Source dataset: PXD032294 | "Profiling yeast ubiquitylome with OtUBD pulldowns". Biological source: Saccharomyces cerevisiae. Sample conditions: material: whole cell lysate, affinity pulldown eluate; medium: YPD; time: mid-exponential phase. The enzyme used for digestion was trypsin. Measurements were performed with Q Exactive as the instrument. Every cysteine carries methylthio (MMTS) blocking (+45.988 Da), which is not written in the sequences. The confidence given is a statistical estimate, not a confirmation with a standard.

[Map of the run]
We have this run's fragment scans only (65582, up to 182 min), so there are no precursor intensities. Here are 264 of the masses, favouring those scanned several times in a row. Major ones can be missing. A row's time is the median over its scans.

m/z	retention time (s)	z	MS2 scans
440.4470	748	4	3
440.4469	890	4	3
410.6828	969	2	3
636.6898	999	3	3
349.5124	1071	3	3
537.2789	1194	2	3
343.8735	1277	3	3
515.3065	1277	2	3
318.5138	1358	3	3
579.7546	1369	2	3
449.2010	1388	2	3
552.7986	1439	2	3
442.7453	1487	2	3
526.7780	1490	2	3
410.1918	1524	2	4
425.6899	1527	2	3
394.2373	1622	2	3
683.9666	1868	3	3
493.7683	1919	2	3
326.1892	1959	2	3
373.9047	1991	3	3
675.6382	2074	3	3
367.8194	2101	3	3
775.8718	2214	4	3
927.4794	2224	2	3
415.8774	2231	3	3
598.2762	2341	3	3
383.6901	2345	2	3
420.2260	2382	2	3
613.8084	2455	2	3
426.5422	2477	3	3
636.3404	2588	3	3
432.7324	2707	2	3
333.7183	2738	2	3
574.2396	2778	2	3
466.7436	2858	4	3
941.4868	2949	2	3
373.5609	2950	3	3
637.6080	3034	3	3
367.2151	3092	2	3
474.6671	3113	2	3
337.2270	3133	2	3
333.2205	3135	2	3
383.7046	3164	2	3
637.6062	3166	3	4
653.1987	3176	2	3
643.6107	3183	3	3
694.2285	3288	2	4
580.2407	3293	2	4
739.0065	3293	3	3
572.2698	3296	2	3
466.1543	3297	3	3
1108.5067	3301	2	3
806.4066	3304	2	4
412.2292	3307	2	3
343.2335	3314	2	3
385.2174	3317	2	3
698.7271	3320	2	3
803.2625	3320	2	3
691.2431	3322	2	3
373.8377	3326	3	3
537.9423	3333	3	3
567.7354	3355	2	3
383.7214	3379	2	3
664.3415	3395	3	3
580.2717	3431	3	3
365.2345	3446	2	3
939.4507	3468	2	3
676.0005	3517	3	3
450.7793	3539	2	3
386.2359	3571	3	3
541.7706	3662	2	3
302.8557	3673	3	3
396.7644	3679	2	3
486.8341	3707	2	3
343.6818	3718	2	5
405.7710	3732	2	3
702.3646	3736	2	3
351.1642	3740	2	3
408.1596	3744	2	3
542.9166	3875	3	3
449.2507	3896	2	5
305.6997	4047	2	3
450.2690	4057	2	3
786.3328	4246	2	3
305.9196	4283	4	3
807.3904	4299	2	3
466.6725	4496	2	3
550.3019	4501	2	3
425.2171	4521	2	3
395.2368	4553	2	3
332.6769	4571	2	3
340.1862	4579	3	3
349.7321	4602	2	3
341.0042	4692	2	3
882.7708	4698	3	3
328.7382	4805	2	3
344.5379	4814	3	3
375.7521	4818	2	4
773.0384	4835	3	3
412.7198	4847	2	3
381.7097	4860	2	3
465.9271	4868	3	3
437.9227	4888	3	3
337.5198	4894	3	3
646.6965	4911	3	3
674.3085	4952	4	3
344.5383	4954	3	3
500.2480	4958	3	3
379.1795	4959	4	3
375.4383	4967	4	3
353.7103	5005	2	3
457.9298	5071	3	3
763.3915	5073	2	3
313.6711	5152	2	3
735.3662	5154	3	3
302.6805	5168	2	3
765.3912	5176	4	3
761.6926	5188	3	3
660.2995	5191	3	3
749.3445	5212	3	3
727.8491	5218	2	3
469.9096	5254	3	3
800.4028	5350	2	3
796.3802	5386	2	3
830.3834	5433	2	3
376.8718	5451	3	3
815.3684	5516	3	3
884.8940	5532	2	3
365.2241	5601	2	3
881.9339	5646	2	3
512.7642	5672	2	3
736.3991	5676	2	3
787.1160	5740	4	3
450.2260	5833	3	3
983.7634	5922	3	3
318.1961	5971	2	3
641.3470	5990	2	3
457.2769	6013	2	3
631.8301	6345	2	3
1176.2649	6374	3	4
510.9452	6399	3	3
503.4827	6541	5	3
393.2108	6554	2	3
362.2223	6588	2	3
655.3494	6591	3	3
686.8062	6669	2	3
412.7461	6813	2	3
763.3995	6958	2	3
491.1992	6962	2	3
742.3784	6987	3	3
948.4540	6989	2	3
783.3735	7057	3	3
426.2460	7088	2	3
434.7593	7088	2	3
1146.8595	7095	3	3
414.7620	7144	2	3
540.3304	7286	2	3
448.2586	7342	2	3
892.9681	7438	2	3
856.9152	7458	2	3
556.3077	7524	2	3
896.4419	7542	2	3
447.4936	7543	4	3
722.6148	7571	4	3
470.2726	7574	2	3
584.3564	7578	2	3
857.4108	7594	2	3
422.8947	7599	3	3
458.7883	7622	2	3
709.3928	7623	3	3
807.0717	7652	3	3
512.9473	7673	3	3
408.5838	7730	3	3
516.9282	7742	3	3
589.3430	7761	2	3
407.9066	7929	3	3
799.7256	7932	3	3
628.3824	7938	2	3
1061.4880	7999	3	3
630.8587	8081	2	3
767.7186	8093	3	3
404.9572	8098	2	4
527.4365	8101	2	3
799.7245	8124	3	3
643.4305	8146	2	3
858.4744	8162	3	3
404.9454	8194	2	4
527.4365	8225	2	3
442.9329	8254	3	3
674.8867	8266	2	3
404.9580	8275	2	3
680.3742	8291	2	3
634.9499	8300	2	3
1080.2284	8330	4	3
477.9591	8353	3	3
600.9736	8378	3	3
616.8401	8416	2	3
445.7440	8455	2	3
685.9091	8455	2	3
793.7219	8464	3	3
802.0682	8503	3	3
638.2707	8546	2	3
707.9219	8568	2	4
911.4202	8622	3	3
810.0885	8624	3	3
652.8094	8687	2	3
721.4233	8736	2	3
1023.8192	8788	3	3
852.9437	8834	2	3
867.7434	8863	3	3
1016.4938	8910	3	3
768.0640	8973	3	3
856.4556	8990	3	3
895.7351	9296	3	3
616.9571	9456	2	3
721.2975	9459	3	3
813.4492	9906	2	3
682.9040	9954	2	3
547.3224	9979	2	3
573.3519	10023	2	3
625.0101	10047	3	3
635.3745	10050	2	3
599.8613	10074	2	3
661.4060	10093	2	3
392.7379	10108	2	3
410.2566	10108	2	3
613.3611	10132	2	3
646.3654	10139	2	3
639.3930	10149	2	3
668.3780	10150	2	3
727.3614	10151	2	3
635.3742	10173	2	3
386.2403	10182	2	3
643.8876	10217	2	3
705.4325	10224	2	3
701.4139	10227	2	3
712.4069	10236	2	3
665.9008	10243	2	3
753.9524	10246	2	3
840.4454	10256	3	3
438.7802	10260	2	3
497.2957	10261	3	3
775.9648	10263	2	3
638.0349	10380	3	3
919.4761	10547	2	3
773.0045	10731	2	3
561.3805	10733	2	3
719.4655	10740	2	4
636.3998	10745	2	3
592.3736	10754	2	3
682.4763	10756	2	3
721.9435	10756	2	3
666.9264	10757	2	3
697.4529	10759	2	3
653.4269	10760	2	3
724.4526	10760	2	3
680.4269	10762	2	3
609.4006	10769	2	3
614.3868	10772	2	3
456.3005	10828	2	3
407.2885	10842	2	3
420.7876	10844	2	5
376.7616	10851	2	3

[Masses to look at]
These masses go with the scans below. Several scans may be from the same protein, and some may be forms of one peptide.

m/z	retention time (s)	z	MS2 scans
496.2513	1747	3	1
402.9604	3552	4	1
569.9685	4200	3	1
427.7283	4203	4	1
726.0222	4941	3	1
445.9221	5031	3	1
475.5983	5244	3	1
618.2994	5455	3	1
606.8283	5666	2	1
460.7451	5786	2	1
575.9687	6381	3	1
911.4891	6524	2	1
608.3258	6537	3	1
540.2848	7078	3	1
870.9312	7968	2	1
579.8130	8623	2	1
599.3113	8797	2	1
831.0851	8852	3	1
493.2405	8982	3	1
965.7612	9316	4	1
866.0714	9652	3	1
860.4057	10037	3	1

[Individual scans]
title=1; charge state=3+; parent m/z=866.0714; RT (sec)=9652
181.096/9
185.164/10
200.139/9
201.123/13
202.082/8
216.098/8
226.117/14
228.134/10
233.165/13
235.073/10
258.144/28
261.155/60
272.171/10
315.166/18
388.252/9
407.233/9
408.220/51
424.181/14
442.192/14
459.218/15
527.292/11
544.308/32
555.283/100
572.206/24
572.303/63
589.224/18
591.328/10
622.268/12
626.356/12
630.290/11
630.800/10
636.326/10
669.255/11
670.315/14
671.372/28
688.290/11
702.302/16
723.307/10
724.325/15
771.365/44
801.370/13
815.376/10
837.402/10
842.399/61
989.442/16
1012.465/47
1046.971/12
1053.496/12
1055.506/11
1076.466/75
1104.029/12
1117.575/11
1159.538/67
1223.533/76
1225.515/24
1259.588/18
Best match: SGLSNIVGTDSNNLFSM[+15.9949]ATDFFNK as its M+1 isotope
Confidence in the match: high
Protein: Auxilin-like clathrin uncoating factor SWA2 (SWA2, Q06677)
Peak annotations: 200.139 [NI-CO internal]; 201.123 [LS internal]; 202.082 [SN internal]; 228.134 [NI internal]; 235.073 [SM[+15.9949] internal]; 258.144 [b3]; 261.155 [y2]; 315.166 [LSN internal]; 408.220 [y3]; 442.192 [b5-NH3]; 459.218 [b5]; 544.308 [a6]; 555.283 [y4]; 572.303 [b6]; 670.315 [y5]; 671.372 [b7]; 771.365 [y6]; 842.399 [y7]; 989.442 [y8]; 1012.465 [y18++]; 1076.466 [y9]; 1159.538 [y10-CH4SO]; 1223.533 [y10]; 1259.588 [b13]

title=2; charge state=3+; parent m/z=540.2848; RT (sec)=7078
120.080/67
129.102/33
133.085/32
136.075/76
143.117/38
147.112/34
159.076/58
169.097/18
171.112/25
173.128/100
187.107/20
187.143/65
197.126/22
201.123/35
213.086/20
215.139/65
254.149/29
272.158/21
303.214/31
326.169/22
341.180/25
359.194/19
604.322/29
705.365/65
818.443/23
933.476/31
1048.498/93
Best match: VSLGTIDDITWDRK
Confidence in the match: high
Protein: Serine/threonine-protein kinase Haspin homolog ALK1 (ALK1, P43633)
Peak annotations: 129.102 [y1-H2O]; 147.112 [y1]; 169.097 [b2-H2O]; 187.107 [b2]; 254.149 [LGT-H2O internal]; 272.158 [LGT internal]; 303.214 [y2]; 604.322 [y4]; 705.365 [y5]; 818.443 [y6]; 933.476 [y7]; 1048.498 [y8]

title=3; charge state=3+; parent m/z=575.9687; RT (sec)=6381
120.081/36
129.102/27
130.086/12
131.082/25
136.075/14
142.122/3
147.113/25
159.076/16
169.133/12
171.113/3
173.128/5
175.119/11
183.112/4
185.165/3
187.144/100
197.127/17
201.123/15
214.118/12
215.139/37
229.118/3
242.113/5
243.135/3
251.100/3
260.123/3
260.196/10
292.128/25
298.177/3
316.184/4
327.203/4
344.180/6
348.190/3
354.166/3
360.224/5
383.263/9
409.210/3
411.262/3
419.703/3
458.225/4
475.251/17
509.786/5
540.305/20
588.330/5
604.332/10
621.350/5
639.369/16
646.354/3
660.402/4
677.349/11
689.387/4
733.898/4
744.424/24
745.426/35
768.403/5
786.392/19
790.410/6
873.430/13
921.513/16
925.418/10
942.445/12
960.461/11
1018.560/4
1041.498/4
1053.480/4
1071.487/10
Best match: SATIVNVNHWTNELK
Confidence in the match: high
Protein: Proteasome activator BLM10 (BLM10, P43583)
Peak annotations: 129.102 [y1-H2O]; 130.086 [y1-NH3]; 131.082 [a2]; 147.113 [y1]; 159.076 [b2]; 242.113 [b3-H2O]; 260.123 [b3]; 260.196 [y2]; 604.332 [y5]; 677.349 [y11++]; 733.898 [y12++]; 790.410 [y6]; 1041.498 [y8]

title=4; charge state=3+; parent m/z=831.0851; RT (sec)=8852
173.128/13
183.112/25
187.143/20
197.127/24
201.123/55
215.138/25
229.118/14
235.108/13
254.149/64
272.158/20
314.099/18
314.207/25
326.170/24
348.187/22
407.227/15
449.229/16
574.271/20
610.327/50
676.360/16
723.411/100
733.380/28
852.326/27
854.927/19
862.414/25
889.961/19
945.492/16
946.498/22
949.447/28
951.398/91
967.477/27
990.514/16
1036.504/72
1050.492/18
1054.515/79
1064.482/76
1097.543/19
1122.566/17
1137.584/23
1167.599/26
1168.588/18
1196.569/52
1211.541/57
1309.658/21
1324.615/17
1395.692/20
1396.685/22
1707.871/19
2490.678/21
Best match: RNEPLIEDSLLDFSEGNLTNSK
Confidence in the match: high
Protein: Auxilin-like clathrin uncoating factor SWA2 (SWA2, Q06677)
Peak annotations: 314.207 [SLL internal]; 348.187 [y3]; 449.229 [y4]; 610.327 [b5]; 676.360 [y6]; 723.411 [b6]; 733.380 [y7]; 862.414 [y8]; 949.447 [y9]; 967.477 [b8]; 1036.504 [b9-H2O]; 1054.515 [b9]; 1167.599 [b10]; 1211.541 [y11]; 1324.615 [y12]; 1395.692 [b12]; 1396.685 [b12 isotope]

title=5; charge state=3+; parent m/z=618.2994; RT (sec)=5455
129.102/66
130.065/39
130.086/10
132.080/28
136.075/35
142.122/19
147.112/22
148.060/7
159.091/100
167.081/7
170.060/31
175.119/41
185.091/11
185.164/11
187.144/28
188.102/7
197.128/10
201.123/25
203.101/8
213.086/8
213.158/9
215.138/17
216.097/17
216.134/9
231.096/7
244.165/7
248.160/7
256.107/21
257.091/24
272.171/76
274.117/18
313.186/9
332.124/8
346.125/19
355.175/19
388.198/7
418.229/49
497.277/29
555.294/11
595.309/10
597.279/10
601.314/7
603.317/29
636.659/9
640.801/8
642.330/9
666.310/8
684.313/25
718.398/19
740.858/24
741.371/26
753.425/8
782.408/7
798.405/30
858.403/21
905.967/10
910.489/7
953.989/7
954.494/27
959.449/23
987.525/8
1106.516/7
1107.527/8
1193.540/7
Best match: WSVLSSSFTSESHKDR
Confidence in the match: high
Protein: Serine/threonine-protein kinase Haspin homolog ALK1 (ALK1, P43633)
Peak annotations: 159.091 [imm(W)]; 175.119 [y1]; 256.107 [b2-H2O]; 274.117 [b2]; 355.175 [b3-H2O]; 555.294 [y4]; 597.279 [y10++]; 640.801 [y11++]; 642.330 [y5]; 684.313 [y12++]; 740.858 [y13++]; 858.403 [y7]; 959.449 [y8]; 1106.516 [y9]; 1107.527 [y9 isotope]; 1193.540 [y10]

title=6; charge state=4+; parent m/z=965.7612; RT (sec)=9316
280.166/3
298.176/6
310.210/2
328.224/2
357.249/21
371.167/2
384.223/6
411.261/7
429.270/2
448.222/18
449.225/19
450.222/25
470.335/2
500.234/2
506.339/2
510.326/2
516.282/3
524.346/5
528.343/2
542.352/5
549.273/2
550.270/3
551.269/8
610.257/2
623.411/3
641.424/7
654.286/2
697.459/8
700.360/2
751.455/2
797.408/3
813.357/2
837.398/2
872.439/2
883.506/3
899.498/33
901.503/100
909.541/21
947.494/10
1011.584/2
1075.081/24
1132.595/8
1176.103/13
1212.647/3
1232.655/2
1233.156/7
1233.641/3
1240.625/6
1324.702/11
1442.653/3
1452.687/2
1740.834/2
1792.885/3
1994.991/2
Best match: LLTTLVQNQSNPSISDPTTLLEAERNDPDGLGLPLK
Confidence in the match: fairly high
Protein: Proteasome activator BLM10 (BLM10, P43583)
Peak annotations: 280.166 [PSI-H2O internal]; 298.176 [PSI internal]; 310.210 [b3-H2O]; 328.224 [b3]; 357.249 [y3]; 371.167 [QNQ internal]; 411.261 [b4-H2O]; 429.270 [b4]; 470.335 [y4]; 500.234 [PSISD internal]; 510.326 [y5-NH3]; 524.346 [b5-H2O]; 542.352 [b5]; 623.411 [b6-H2O]; 641.424 [b6]; 697.459 [y7]; 909.541 [y9]; 1011.584 [b9]; 1075.081 [y20++]; 1132.595 [y21++]; 1176.103 [y22++]; 1212.647 [b11]; 1232.655 [y23++]; 1233.156 [y23++ isotope]; 1324.702 [y25++]

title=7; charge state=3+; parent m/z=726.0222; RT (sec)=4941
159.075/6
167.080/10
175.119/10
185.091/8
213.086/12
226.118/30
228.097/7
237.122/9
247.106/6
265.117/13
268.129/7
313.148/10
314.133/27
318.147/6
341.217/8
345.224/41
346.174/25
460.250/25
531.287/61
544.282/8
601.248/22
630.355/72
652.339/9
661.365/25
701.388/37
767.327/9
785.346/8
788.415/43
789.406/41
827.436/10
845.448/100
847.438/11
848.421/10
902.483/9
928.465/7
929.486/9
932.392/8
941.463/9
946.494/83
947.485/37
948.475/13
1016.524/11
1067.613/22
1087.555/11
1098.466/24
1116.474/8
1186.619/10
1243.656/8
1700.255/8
Best match: ETTPQSSNSPSITGSAVADVAR as its M+1 isotope
Confidence in the match: high
Protein: Auxilin-like clathrin uncoating factor SWA2 (SWA2, Q06677)
Peak annotations: 159.075 [TG internal]; 167.080 [SP-H2O internal]; 175.119 [y1]; 185.091 [SP internal]; 213.086 [b2-H2O]; 226.118 [PQ internal]; 313.148 [PQS internal]; 314.133 [b3-H2O]; 345.224 [y3]; 460.250 [y4]; 531.287 [y5]; 630.355 [y6]; 701.388 [y7]; 788.415 [y8]; 827.436 [y9-H2O]; 845.448 [y9]; 932.392 [b9]; 946.494 [y10]; 1098.466 [b11-H2O]; 1116.474 [b11]; 1243.656 [y13]

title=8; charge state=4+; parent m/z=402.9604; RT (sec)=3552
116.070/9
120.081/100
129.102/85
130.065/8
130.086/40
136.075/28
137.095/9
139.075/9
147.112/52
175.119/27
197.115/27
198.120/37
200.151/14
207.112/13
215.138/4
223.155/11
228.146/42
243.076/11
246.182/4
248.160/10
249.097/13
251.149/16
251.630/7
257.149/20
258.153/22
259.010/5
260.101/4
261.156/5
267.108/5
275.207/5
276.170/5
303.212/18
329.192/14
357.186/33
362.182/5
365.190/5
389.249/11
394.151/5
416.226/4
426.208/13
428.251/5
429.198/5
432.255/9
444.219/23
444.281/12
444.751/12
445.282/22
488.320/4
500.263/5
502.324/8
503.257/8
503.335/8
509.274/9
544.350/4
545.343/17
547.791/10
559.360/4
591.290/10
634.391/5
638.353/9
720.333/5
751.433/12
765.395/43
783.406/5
Best match: RAESFEHLESFKK as its M+1 isotope
Confidence in the match: high
Protein: Auxilin-like clathrin uncoating factor SWA2 (SWA2, Q06677)
Peak annotations: 120.081 [imm(F)]; 129.102 [y1-H2O]; 130.086 [y1-NH3]; 147.112 [y1]; 200.151 [a2]; 228.146 [b2]; 249.097 [EH-H2O internal]; 251.149 [y6+++]; 267.108 [EH internal]; 275.207 [y2]; 276.170 [FK internal]; 329.192 [a3]; 357.186 [b3]; 416.226 [a4]; 426.208 [b4-H2O]; 429.198 [b7++]; 444.219 [b4]; 444.751 [y7++]; 500.263 [y8-H2O++]; 509.274 [y8++]; 591.290 [b5]; 638.353 [y5]; 720.333 [b6]; 751.433 [y6]

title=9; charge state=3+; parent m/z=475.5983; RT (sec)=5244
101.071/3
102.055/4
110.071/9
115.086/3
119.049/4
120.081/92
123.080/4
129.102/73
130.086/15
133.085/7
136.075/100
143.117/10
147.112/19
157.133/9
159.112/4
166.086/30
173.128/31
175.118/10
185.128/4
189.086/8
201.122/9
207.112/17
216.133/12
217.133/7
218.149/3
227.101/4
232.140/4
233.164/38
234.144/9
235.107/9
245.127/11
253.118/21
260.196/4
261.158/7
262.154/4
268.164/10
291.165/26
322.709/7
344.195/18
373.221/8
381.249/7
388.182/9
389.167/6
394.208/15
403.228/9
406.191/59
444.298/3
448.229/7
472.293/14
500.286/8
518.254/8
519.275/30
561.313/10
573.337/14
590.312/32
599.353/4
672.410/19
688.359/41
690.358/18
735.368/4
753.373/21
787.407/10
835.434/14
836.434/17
Best match: TVKPFVYAIN[+0.9840]GSK
Confidence in the match: high
Protein: Proteasome activator BLM10 (BLM10, P43583)
Peak annotations: 120.081 [imm(F)]; 129.102 [y1-H2O]; 130.086 [y1-NH3]; 136.075 [imm(Y)]; 147.112 [y1]; 157.133 [AI-CO internal]; 173.128 [a2]; 185.128 [AI internal]; 201.122 [b2]; 207.112 [YA-CO internal]; 216.133 [y2-H2O]; 217.133 [PF-CO internal]; 234.144 [y2]; 235.107 [YA internal]; 245.127 [PF internal]; 291.165 [y3]; 344.195 [PFV internal]; 373.221 [KPF internal]; 388.182 [y4-H2O]; 389.167 [y4-NH3]; 406.191 [y4]; 472.293 [VKPF internal]; 519.275 [y5]; 573.337 [b5]; 590.312 [y6]; 672.410 [b6]; 735.368 [y7-H2O]; 753.373 [y7]

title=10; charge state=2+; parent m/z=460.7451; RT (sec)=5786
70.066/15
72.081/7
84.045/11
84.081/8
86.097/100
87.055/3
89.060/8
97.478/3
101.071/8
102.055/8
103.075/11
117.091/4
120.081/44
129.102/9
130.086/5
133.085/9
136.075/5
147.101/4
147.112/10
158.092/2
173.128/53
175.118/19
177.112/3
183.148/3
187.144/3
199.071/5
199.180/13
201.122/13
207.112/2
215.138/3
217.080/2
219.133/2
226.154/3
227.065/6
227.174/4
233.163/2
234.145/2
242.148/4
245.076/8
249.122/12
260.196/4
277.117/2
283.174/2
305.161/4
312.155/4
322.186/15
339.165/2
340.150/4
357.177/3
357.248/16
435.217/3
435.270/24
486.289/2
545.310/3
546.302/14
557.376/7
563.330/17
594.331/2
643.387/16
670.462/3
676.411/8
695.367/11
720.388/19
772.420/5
Best match: EDLQLFR
Confidence in the match: high
Protein: Proteasome activator BLM10 (BLM10, P43583)
Peak annotations: 84.045 [imm(E-H2O)]; 86.097 [imm(L/I)]; 101.071 [imm(Q)]; 102.055 [a1]; 120.081 [imm(F)]; 158.092 [y1-NH3]; 175.118 [y1]; 217.080 [a2]; 227.065 [b2-H2O]; 242.148 [LQ internal]; 245.076 [b2]; 305.161 [y2-NH3]; 322.186 [y2]; 340.150 [b3-H2O]; 357.177 [DLQ internal]; 435.270 [y3]; 546.302 [y4-NH3]; 563.330 [y4]; 676.411 [y5]

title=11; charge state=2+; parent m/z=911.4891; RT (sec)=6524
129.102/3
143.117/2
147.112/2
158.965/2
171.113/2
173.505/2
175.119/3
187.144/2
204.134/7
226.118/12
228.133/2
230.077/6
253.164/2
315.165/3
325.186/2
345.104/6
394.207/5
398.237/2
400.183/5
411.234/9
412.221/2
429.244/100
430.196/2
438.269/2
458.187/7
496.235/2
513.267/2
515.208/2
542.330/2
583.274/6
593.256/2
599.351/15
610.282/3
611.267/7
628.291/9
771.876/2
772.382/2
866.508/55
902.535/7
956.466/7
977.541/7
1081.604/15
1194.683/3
Best match: IGINDDISQPGIGIPQGK
Confidence in the match: high
Protein: Serine/threonine-protein kinase Haspin homolog ALK1 (ALK1, P43633)
Peak annotations: 129.102 [y1-H2O]; 143.117 [a2]; 147.112 [y1]; 171.113 [b2]; 204.134 [y2]; 226.118 [QP internal]; 228.133 [IN internal]; 230.077 [ND internal]; 315.165 [y3-NH3]; 325.186 [PGIG internal]; 345.104 [NDD internal]; 398.237 [b4]; 400.183 [GIND internal]; 411.234 [y4-H2O]; 412.221 [y4-NH3]; 429.244 [y4]; 438.269 [PGIGI internal]; 458.187 [INDD internal]; 496.235 [b5-NH3]; 513.267 [b5]; 542.330 [y5]; 599.351 [y6]; 610.282 [b6-H2O]; 611.267 [b6-NH3]; 628.291 [b6]; 866.508 [y9]; 956.466 [b9]; 977.541 [y10-NH3]; 1081.604 [y11]; 1194.683 [y12]

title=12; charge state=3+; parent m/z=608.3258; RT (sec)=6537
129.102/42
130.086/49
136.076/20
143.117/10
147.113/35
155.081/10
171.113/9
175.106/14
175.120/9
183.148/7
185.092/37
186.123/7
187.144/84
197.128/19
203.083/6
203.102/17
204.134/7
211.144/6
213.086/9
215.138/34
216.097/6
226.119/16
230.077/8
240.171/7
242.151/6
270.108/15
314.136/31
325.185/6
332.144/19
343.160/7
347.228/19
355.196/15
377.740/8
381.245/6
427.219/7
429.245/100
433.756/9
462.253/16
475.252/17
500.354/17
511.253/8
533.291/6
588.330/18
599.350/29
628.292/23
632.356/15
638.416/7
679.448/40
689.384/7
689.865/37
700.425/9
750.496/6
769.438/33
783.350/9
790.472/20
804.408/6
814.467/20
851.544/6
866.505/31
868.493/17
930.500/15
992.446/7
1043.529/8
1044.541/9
Best match: IGINDDISQPGIGIPQGK as its M+1 isotope
Confidence in the match: medium
Alternative assignments: IGINDDISQ[+0.9840]PGIGIPQGK, very low
A deamidated peptide is hard to tell from a heavier isotope of the unmodified one.
Protein: Serine/threonine-protein kinase Haspin homolog ALK1 (ALK1, P43633)
Peak annotations (best match): 129.102 [y1-H2O]; 130.086 [y1-NH3]; 143.117 [a2]; 147.113 [y1]; 171.113 [b2]; 186.123 [y2-H2O]; 204.134 [y2]; 325.185 [PGIG internal]; 343.160 [IND internal]; 429.245 [y4]; 433.756 [y9++]; 599.350 [y6]; 628.292 [b6]; 866.505 [y9]

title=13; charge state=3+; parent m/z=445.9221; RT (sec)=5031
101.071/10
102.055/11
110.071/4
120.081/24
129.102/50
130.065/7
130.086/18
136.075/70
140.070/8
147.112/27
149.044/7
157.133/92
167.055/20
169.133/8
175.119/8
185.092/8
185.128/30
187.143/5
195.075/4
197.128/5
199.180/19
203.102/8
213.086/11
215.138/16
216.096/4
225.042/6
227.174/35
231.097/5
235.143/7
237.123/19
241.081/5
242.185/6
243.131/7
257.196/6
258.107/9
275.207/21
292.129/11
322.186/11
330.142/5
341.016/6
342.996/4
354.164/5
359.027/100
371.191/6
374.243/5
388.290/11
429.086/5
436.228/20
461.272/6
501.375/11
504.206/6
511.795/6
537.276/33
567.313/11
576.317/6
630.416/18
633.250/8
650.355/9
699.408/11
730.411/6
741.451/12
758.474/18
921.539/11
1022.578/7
Best match: ALETYQELIKK
Confidence in the match: high
Protein: Auxilin-like clathrin uncoating factor SWA2 (SWA2, Q06677)
Peak annotations: 101.071 [imm(Q)]; 102.055 [imm(E)]; 129.102 [y1-H2O]; 130.086 [y1-NH3]; 136.075 [imm(Y)]; 147.112 [y1]; 157.133 [a2]; 185.128 [b2]; 257.196 [y2-H2O]; 275.207 [y2]; 371.191 [QEL internal]; 388.290 [y3]; 461.272 [y7++]; 501.375 [y4]; 511.795 [y8++]; 567.313 [y9-H2O++]; 576.317 [y9++]; 630.416 [y5]; 741.451 [y6-NH3]; 758.474 [y6]; 921.539 [y7]; 1022.578 [y8]

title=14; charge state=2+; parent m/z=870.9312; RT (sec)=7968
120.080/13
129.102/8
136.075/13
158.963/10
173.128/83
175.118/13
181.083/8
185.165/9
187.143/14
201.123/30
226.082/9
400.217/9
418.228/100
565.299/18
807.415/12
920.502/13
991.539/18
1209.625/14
Best match: SIENSSMALELFPSSK as its M+1 isotope
Confidence in the match: fairly high
Protein: Auxilin-like clathrin uncoating factor SWA2 (SWA2, Q06677)
Peak annotations: 120.080 [imm(F)]; 129.102 [y1-H2O]; 173.128 [a2]; 201.123 [b2]; 400.217 [y4-H2O]; 418.228 [y4]; 565.299 [y5]; 807.415 [y7]; 920.502 [y8]; 991.539 [y9]; 1209.625 [y11]

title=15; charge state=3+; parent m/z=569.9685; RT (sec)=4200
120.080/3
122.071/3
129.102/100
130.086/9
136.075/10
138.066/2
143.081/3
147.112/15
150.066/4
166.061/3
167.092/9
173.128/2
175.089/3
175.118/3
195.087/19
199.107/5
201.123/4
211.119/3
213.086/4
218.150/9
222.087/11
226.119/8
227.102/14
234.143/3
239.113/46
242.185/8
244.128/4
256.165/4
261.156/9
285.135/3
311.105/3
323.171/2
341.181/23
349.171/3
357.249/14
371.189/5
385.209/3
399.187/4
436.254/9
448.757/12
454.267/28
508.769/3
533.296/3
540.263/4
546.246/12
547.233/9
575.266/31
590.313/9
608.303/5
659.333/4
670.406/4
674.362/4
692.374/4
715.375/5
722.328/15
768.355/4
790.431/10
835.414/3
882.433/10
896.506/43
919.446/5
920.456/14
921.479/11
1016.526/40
Best match: THPDKIPESLSLENK
Confidence in the match: fairly high
Protein: Auxilin-like clathrin uncoating factor SWA2 (SWA2, Q06677)
Peak annotations: 129.102 [y1-H2O]; 130.086 [y1-NH3]; 147.112 [y1]; 211.119 [a2]; 239.113 [b2]; 244.128 [y2-NH3]; 261.156 [y2]; 341.181 [PDK internal]; 454.267 [PDKI internal]; 508.769 [y9++]; 590.313 [y5]; 674.362 [b6-H2O]; 692.374 [b6]; 715.375 [b13-H2O++]; 790.431 [y7]; 1016.526 [y9]

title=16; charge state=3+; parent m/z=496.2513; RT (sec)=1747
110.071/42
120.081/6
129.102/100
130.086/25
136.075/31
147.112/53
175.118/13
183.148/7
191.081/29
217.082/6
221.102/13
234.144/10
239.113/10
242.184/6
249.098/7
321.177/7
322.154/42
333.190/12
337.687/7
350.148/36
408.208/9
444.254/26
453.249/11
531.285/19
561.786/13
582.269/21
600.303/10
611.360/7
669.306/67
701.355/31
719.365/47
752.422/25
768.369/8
Best match: RSSISSTVSSSSSSK
Confidence in the match: high
Protein: Serine/threonine-protein kinase Haspin homolog ALK1 (ALK1, P43633)
Peak annotations: 129.102 [y1-H2O]; 130.086 [y1-NH3]; 147.112 [y1]; 234.144 [y2]; 321.177 [y3]; 408.208 [y4]; 444.254 [b4]; 531.285 [b5]; 582.269 [y6]; 600.303 [b6-H2O]; 669.306 [y7]; 701.355 [b7-H2O]; 719.365 [b7]; 768.369 [y8]

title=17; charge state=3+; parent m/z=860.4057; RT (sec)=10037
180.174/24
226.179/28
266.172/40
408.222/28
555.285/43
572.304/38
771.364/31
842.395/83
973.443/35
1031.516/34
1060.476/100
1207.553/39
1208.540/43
Best match: SGLSNIVGTDSNNLFSMATDFFNK
Confidence in the match: fairly high
Protein: Auxilin-like clathrin uncoating factor SWA2 (SWA2, Q06677)
Peak annotations: 408.222 [y3]; 555.285 [y4]; 572.304 [b6]; 771.364 [y6]; 842.395 [y7]; 973.443 [y8]; 1031.516 [b11]; 1060.476 [y9]; 1207.553 [y10]

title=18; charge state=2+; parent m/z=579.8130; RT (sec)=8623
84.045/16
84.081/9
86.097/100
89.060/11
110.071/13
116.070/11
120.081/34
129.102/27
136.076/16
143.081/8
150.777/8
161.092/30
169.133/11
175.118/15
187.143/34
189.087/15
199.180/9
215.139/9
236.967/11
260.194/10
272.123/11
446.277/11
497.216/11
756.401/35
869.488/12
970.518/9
Best match: TSTIFYWIK
Confidence in the match: high
Protein: Proteasome activator BLM10 (BLM10, P43583)
Peak annotations: 84.081 [imm(K-NH3)]; 86.097 [imm(L/I)]; 120.081 [imm(F)]; 129.102 [y1-H2O]; 136.076 [imm(Y)]; 161.092 [a2]; 187.143 [TI-CO internal]; 189.087 [b2]; 215.139 [TI internal]; 260.194 [y2]; 272.123 [b3-H2O]; 446.277 [y3]; 497.216 [FYW internal]; 756.401 [y5]; 869.488 [y6]

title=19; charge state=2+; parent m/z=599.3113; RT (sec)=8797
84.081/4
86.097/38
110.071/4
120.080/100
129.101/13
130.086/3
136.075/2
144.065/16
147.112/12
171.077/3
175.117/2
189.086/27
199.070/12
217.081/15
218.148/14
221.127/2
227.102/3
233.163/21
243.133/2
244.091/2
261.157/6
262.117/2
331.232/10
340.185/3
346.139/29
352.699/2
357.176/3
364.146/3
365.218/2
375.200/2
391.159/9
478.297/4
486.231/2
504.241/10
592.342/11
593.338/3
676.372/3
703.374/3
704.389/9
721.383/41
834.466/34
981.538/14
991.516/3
Best match: DTFIENFLAK
Confidence in the match: high
Protein: Proteasome activator BLM10 (BLM10, P43583)
Peak annotations: 84.081 [imm(K-NH3)]; 86.097 [imm(L/I)]; 120.080 [imm(F)]; 129.101 [y1-H2O]; 130.086 [y1-NH3]; 147.112 [y1]; 189.086 [a2]; 199.070 [b2-H2O]; 217.081 [b2]; 218.148 [y2]; 233.163 [FI-CO internal]; 243.133 [IE internal]; 244.091 [EN internal]; 261.157 [FI internal]; 262.117 [NF internal]; 331.232 [y3]; 346.139 [b3-H2O]; 357.176 [IEN internal]; 364.146 [b3]; 375.200 [NFL internal]; 391.159 [ENF internal]; 478.297 [y4]; 504.241 [FIEN internal]; 592.342 [y5]; 703.374 [y6-H2O]; 721.383 [y6]; 834.466 [y7]; 981.538 [y8]

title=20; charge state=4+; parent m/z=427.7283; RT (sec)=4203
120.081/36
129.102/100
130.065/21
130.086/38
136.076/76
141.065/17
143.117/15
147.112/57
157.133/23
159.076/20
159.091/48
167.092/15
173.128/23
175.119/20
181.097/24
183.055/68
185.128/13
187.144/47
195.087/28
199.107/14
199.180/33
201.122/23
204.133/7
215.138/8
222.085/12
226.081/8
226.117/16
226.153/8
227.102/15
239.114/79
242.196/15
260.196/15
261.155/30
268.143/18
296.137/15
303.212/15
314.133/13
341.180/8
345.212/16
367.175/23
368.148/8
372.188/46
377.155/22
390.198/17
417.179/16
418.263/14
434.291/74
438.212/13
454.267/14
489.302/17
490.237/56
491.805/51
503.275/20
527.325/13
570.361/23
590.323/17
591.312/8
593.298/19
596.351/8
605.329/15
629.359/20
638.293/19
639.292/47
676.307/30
The same neutral mass as scan 15, in a different charge state and at about the same time. Recurring here: scan 15's b2, y1 and y2.
Best match: THPDKIPESLSLENK
Confidence in the match: high
Protein: Auxilin-like clathrin uncoating factor SWA2 (SWA2, Q06677)
Peak annotations: 129.102 [y1-H2O]; 130.086 [y1-NH3]; 147.112 [y1]; 239.114 [b2]; 261.155 [y2]; 372.188 [y3-H2O]; 390.198 [y3]; 629.359 [y11++]

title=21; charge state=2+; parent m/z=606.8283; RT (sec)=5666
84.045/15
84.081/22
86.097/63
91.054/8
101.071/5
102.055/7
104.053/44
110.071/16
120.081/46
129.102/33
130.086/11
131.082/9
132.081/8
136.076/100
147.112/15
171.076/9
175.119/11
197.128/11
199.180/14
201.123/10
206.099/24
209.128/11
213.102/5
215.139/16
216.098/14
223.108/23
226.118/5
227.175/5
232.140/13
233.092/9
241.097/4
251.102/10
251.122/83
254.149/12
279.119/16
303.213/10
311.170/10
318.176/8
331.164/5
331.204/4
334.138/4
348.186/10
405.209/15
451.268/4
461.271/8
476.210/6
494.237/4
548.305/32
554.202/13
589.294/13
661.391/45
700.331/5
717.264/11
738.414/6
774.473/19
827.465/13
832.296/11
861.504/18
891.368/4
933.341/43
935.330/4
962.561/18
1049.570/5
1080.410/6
Best match: YSTSLLSLNSK
Confidence in the match: high
Protein: Serine/threonine-protein kinase Haspin homolog ALK1 (ALK1, P43633)
Peak annotations: 84.081 [imm(K-NH3)]; 86.097 [imm(L/I)]; 129.102 [y1-H2O]; 130.086 [y1-NH3]; 136.076 [imm(Y)]; 147.112 [y1]; 223.108 [a2]; 233.092 [b2-H2O]; 251.102 [b2]; 331.164 [y3-NH3]; 331.204 [y6++]; 334.138 [b3-H2O]; 348.186 [y3]; 461.271 [y4]; 548.305 [y5]; 661.391 [y6]; 774.473 [y7]; 861.504 [y8]; 962.561 [y9]; 1049.570 [y10]

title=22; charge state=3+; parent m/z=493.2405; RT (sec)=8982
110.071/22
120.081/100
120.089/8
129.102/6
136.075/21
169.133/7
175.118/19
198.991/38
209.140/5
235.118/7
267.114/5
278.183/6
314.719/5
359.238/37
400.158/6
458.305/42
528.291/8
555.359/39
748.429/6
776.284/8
Best match: NCLHFDFPVALR
Confidence in the match: fairly high
Protein: Proteasome activator BLM10 (BLM10, P43583)
Peak annotations: 110.071 [imm(H)]; 120.081 [imm(F)]; 175.118 [y1]; 278.183 [y5++]; 359.238 [y3]; 400.158 [HFD internal]; 458.305 [y4]; 555.359 [y5]; 776.284 [b6]

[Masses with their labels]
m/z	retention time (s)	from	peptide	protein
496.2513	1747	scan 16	RSSISSTVSSSSSSK	ALK1
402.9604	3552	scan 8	RAESFEHLESFKK as its M+1 isotope	SWA2
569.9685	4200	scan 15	THPDKIPESLSLENK	SWA2
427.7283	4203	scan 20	THPDKIPESLSLENK	SWA2
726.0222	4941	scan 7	ETTPQSSNSPSITGSAVADVAR as its M+1 isotope	SWA2
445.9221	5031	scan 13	ALETYQELIKK	SWA2
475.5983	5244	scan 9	TVKPFVYAIN[+0.9840]GSK	BLM10
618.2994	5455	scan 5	WSVLSSSFTSESHKDR	ALK1
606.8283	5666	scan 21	YSTSLLSLNSK	ALK1
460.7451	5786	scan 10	EDLQLFR	BLM10
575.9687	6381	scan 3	SATIVNVNHWTNELK	BLM10
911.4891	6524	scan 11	IGINDDISQPGIGIPQGK	ALK1
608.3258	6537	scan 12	IGINDDISQPGIGIPQGK as its M+1 isotope (uncertain)	ALK1
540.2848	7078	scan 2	VSLGTIDDITWDRK	ALK1
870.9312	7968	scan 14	SIENSSMALELFPSSK as its M+1 isotope	SWA2
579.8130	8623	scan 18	TSTIFYWIK	BLM10
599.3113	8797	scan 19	DTFIENFLAK	BLM10
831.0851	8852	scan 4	RNEPLIEDSLLDFSEGNLTNSK	SWA2
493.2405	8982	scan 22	NCLHFDFPVALR	BLM10
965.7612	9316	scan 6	LLTTLVQNQSNPSISDPTTLLEAERNDPDGLGLPLK	BLM10
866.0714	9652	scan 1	SGLSNIVGTDSNNLFSM[+15.9949]ATDFFNK as its M+1 isotope	SWA2
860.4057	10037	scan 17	SGLSNIVGTDSNNLFSMATDFFNK	SWA2

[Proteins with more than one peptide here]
- Scans 1, 4, 7, 8, 13, 14, 15, 17 and 20: 7 peptides of Auxilin-like clathrin uncoating factor SWA2 (SWA2, Q06677). These scans cover residues 23-44, 201-224, 325-346, 431-446, 473-496 and 630-644 of its 668 residues.
- Scans 2, 5, 11, 12, 16 and 21: 5 peptides of Serine/threonine-protein kinase Haspin homolog ALK1 (ALK1, P43633). These scans cover residues 118-133, 183-200, 256-270, 437-447 and 512-525 of its 760 residues.
- Scans 3, 6, 9, 10, 18, 19 and 22: 7 peptides of Proteasome activator BLM10 (BLM10, P43583). These scans cover residues 234-260, 340-346, 491-503, 1697-1706, 1804-1839 and 1880-1888 of its 2143 residues.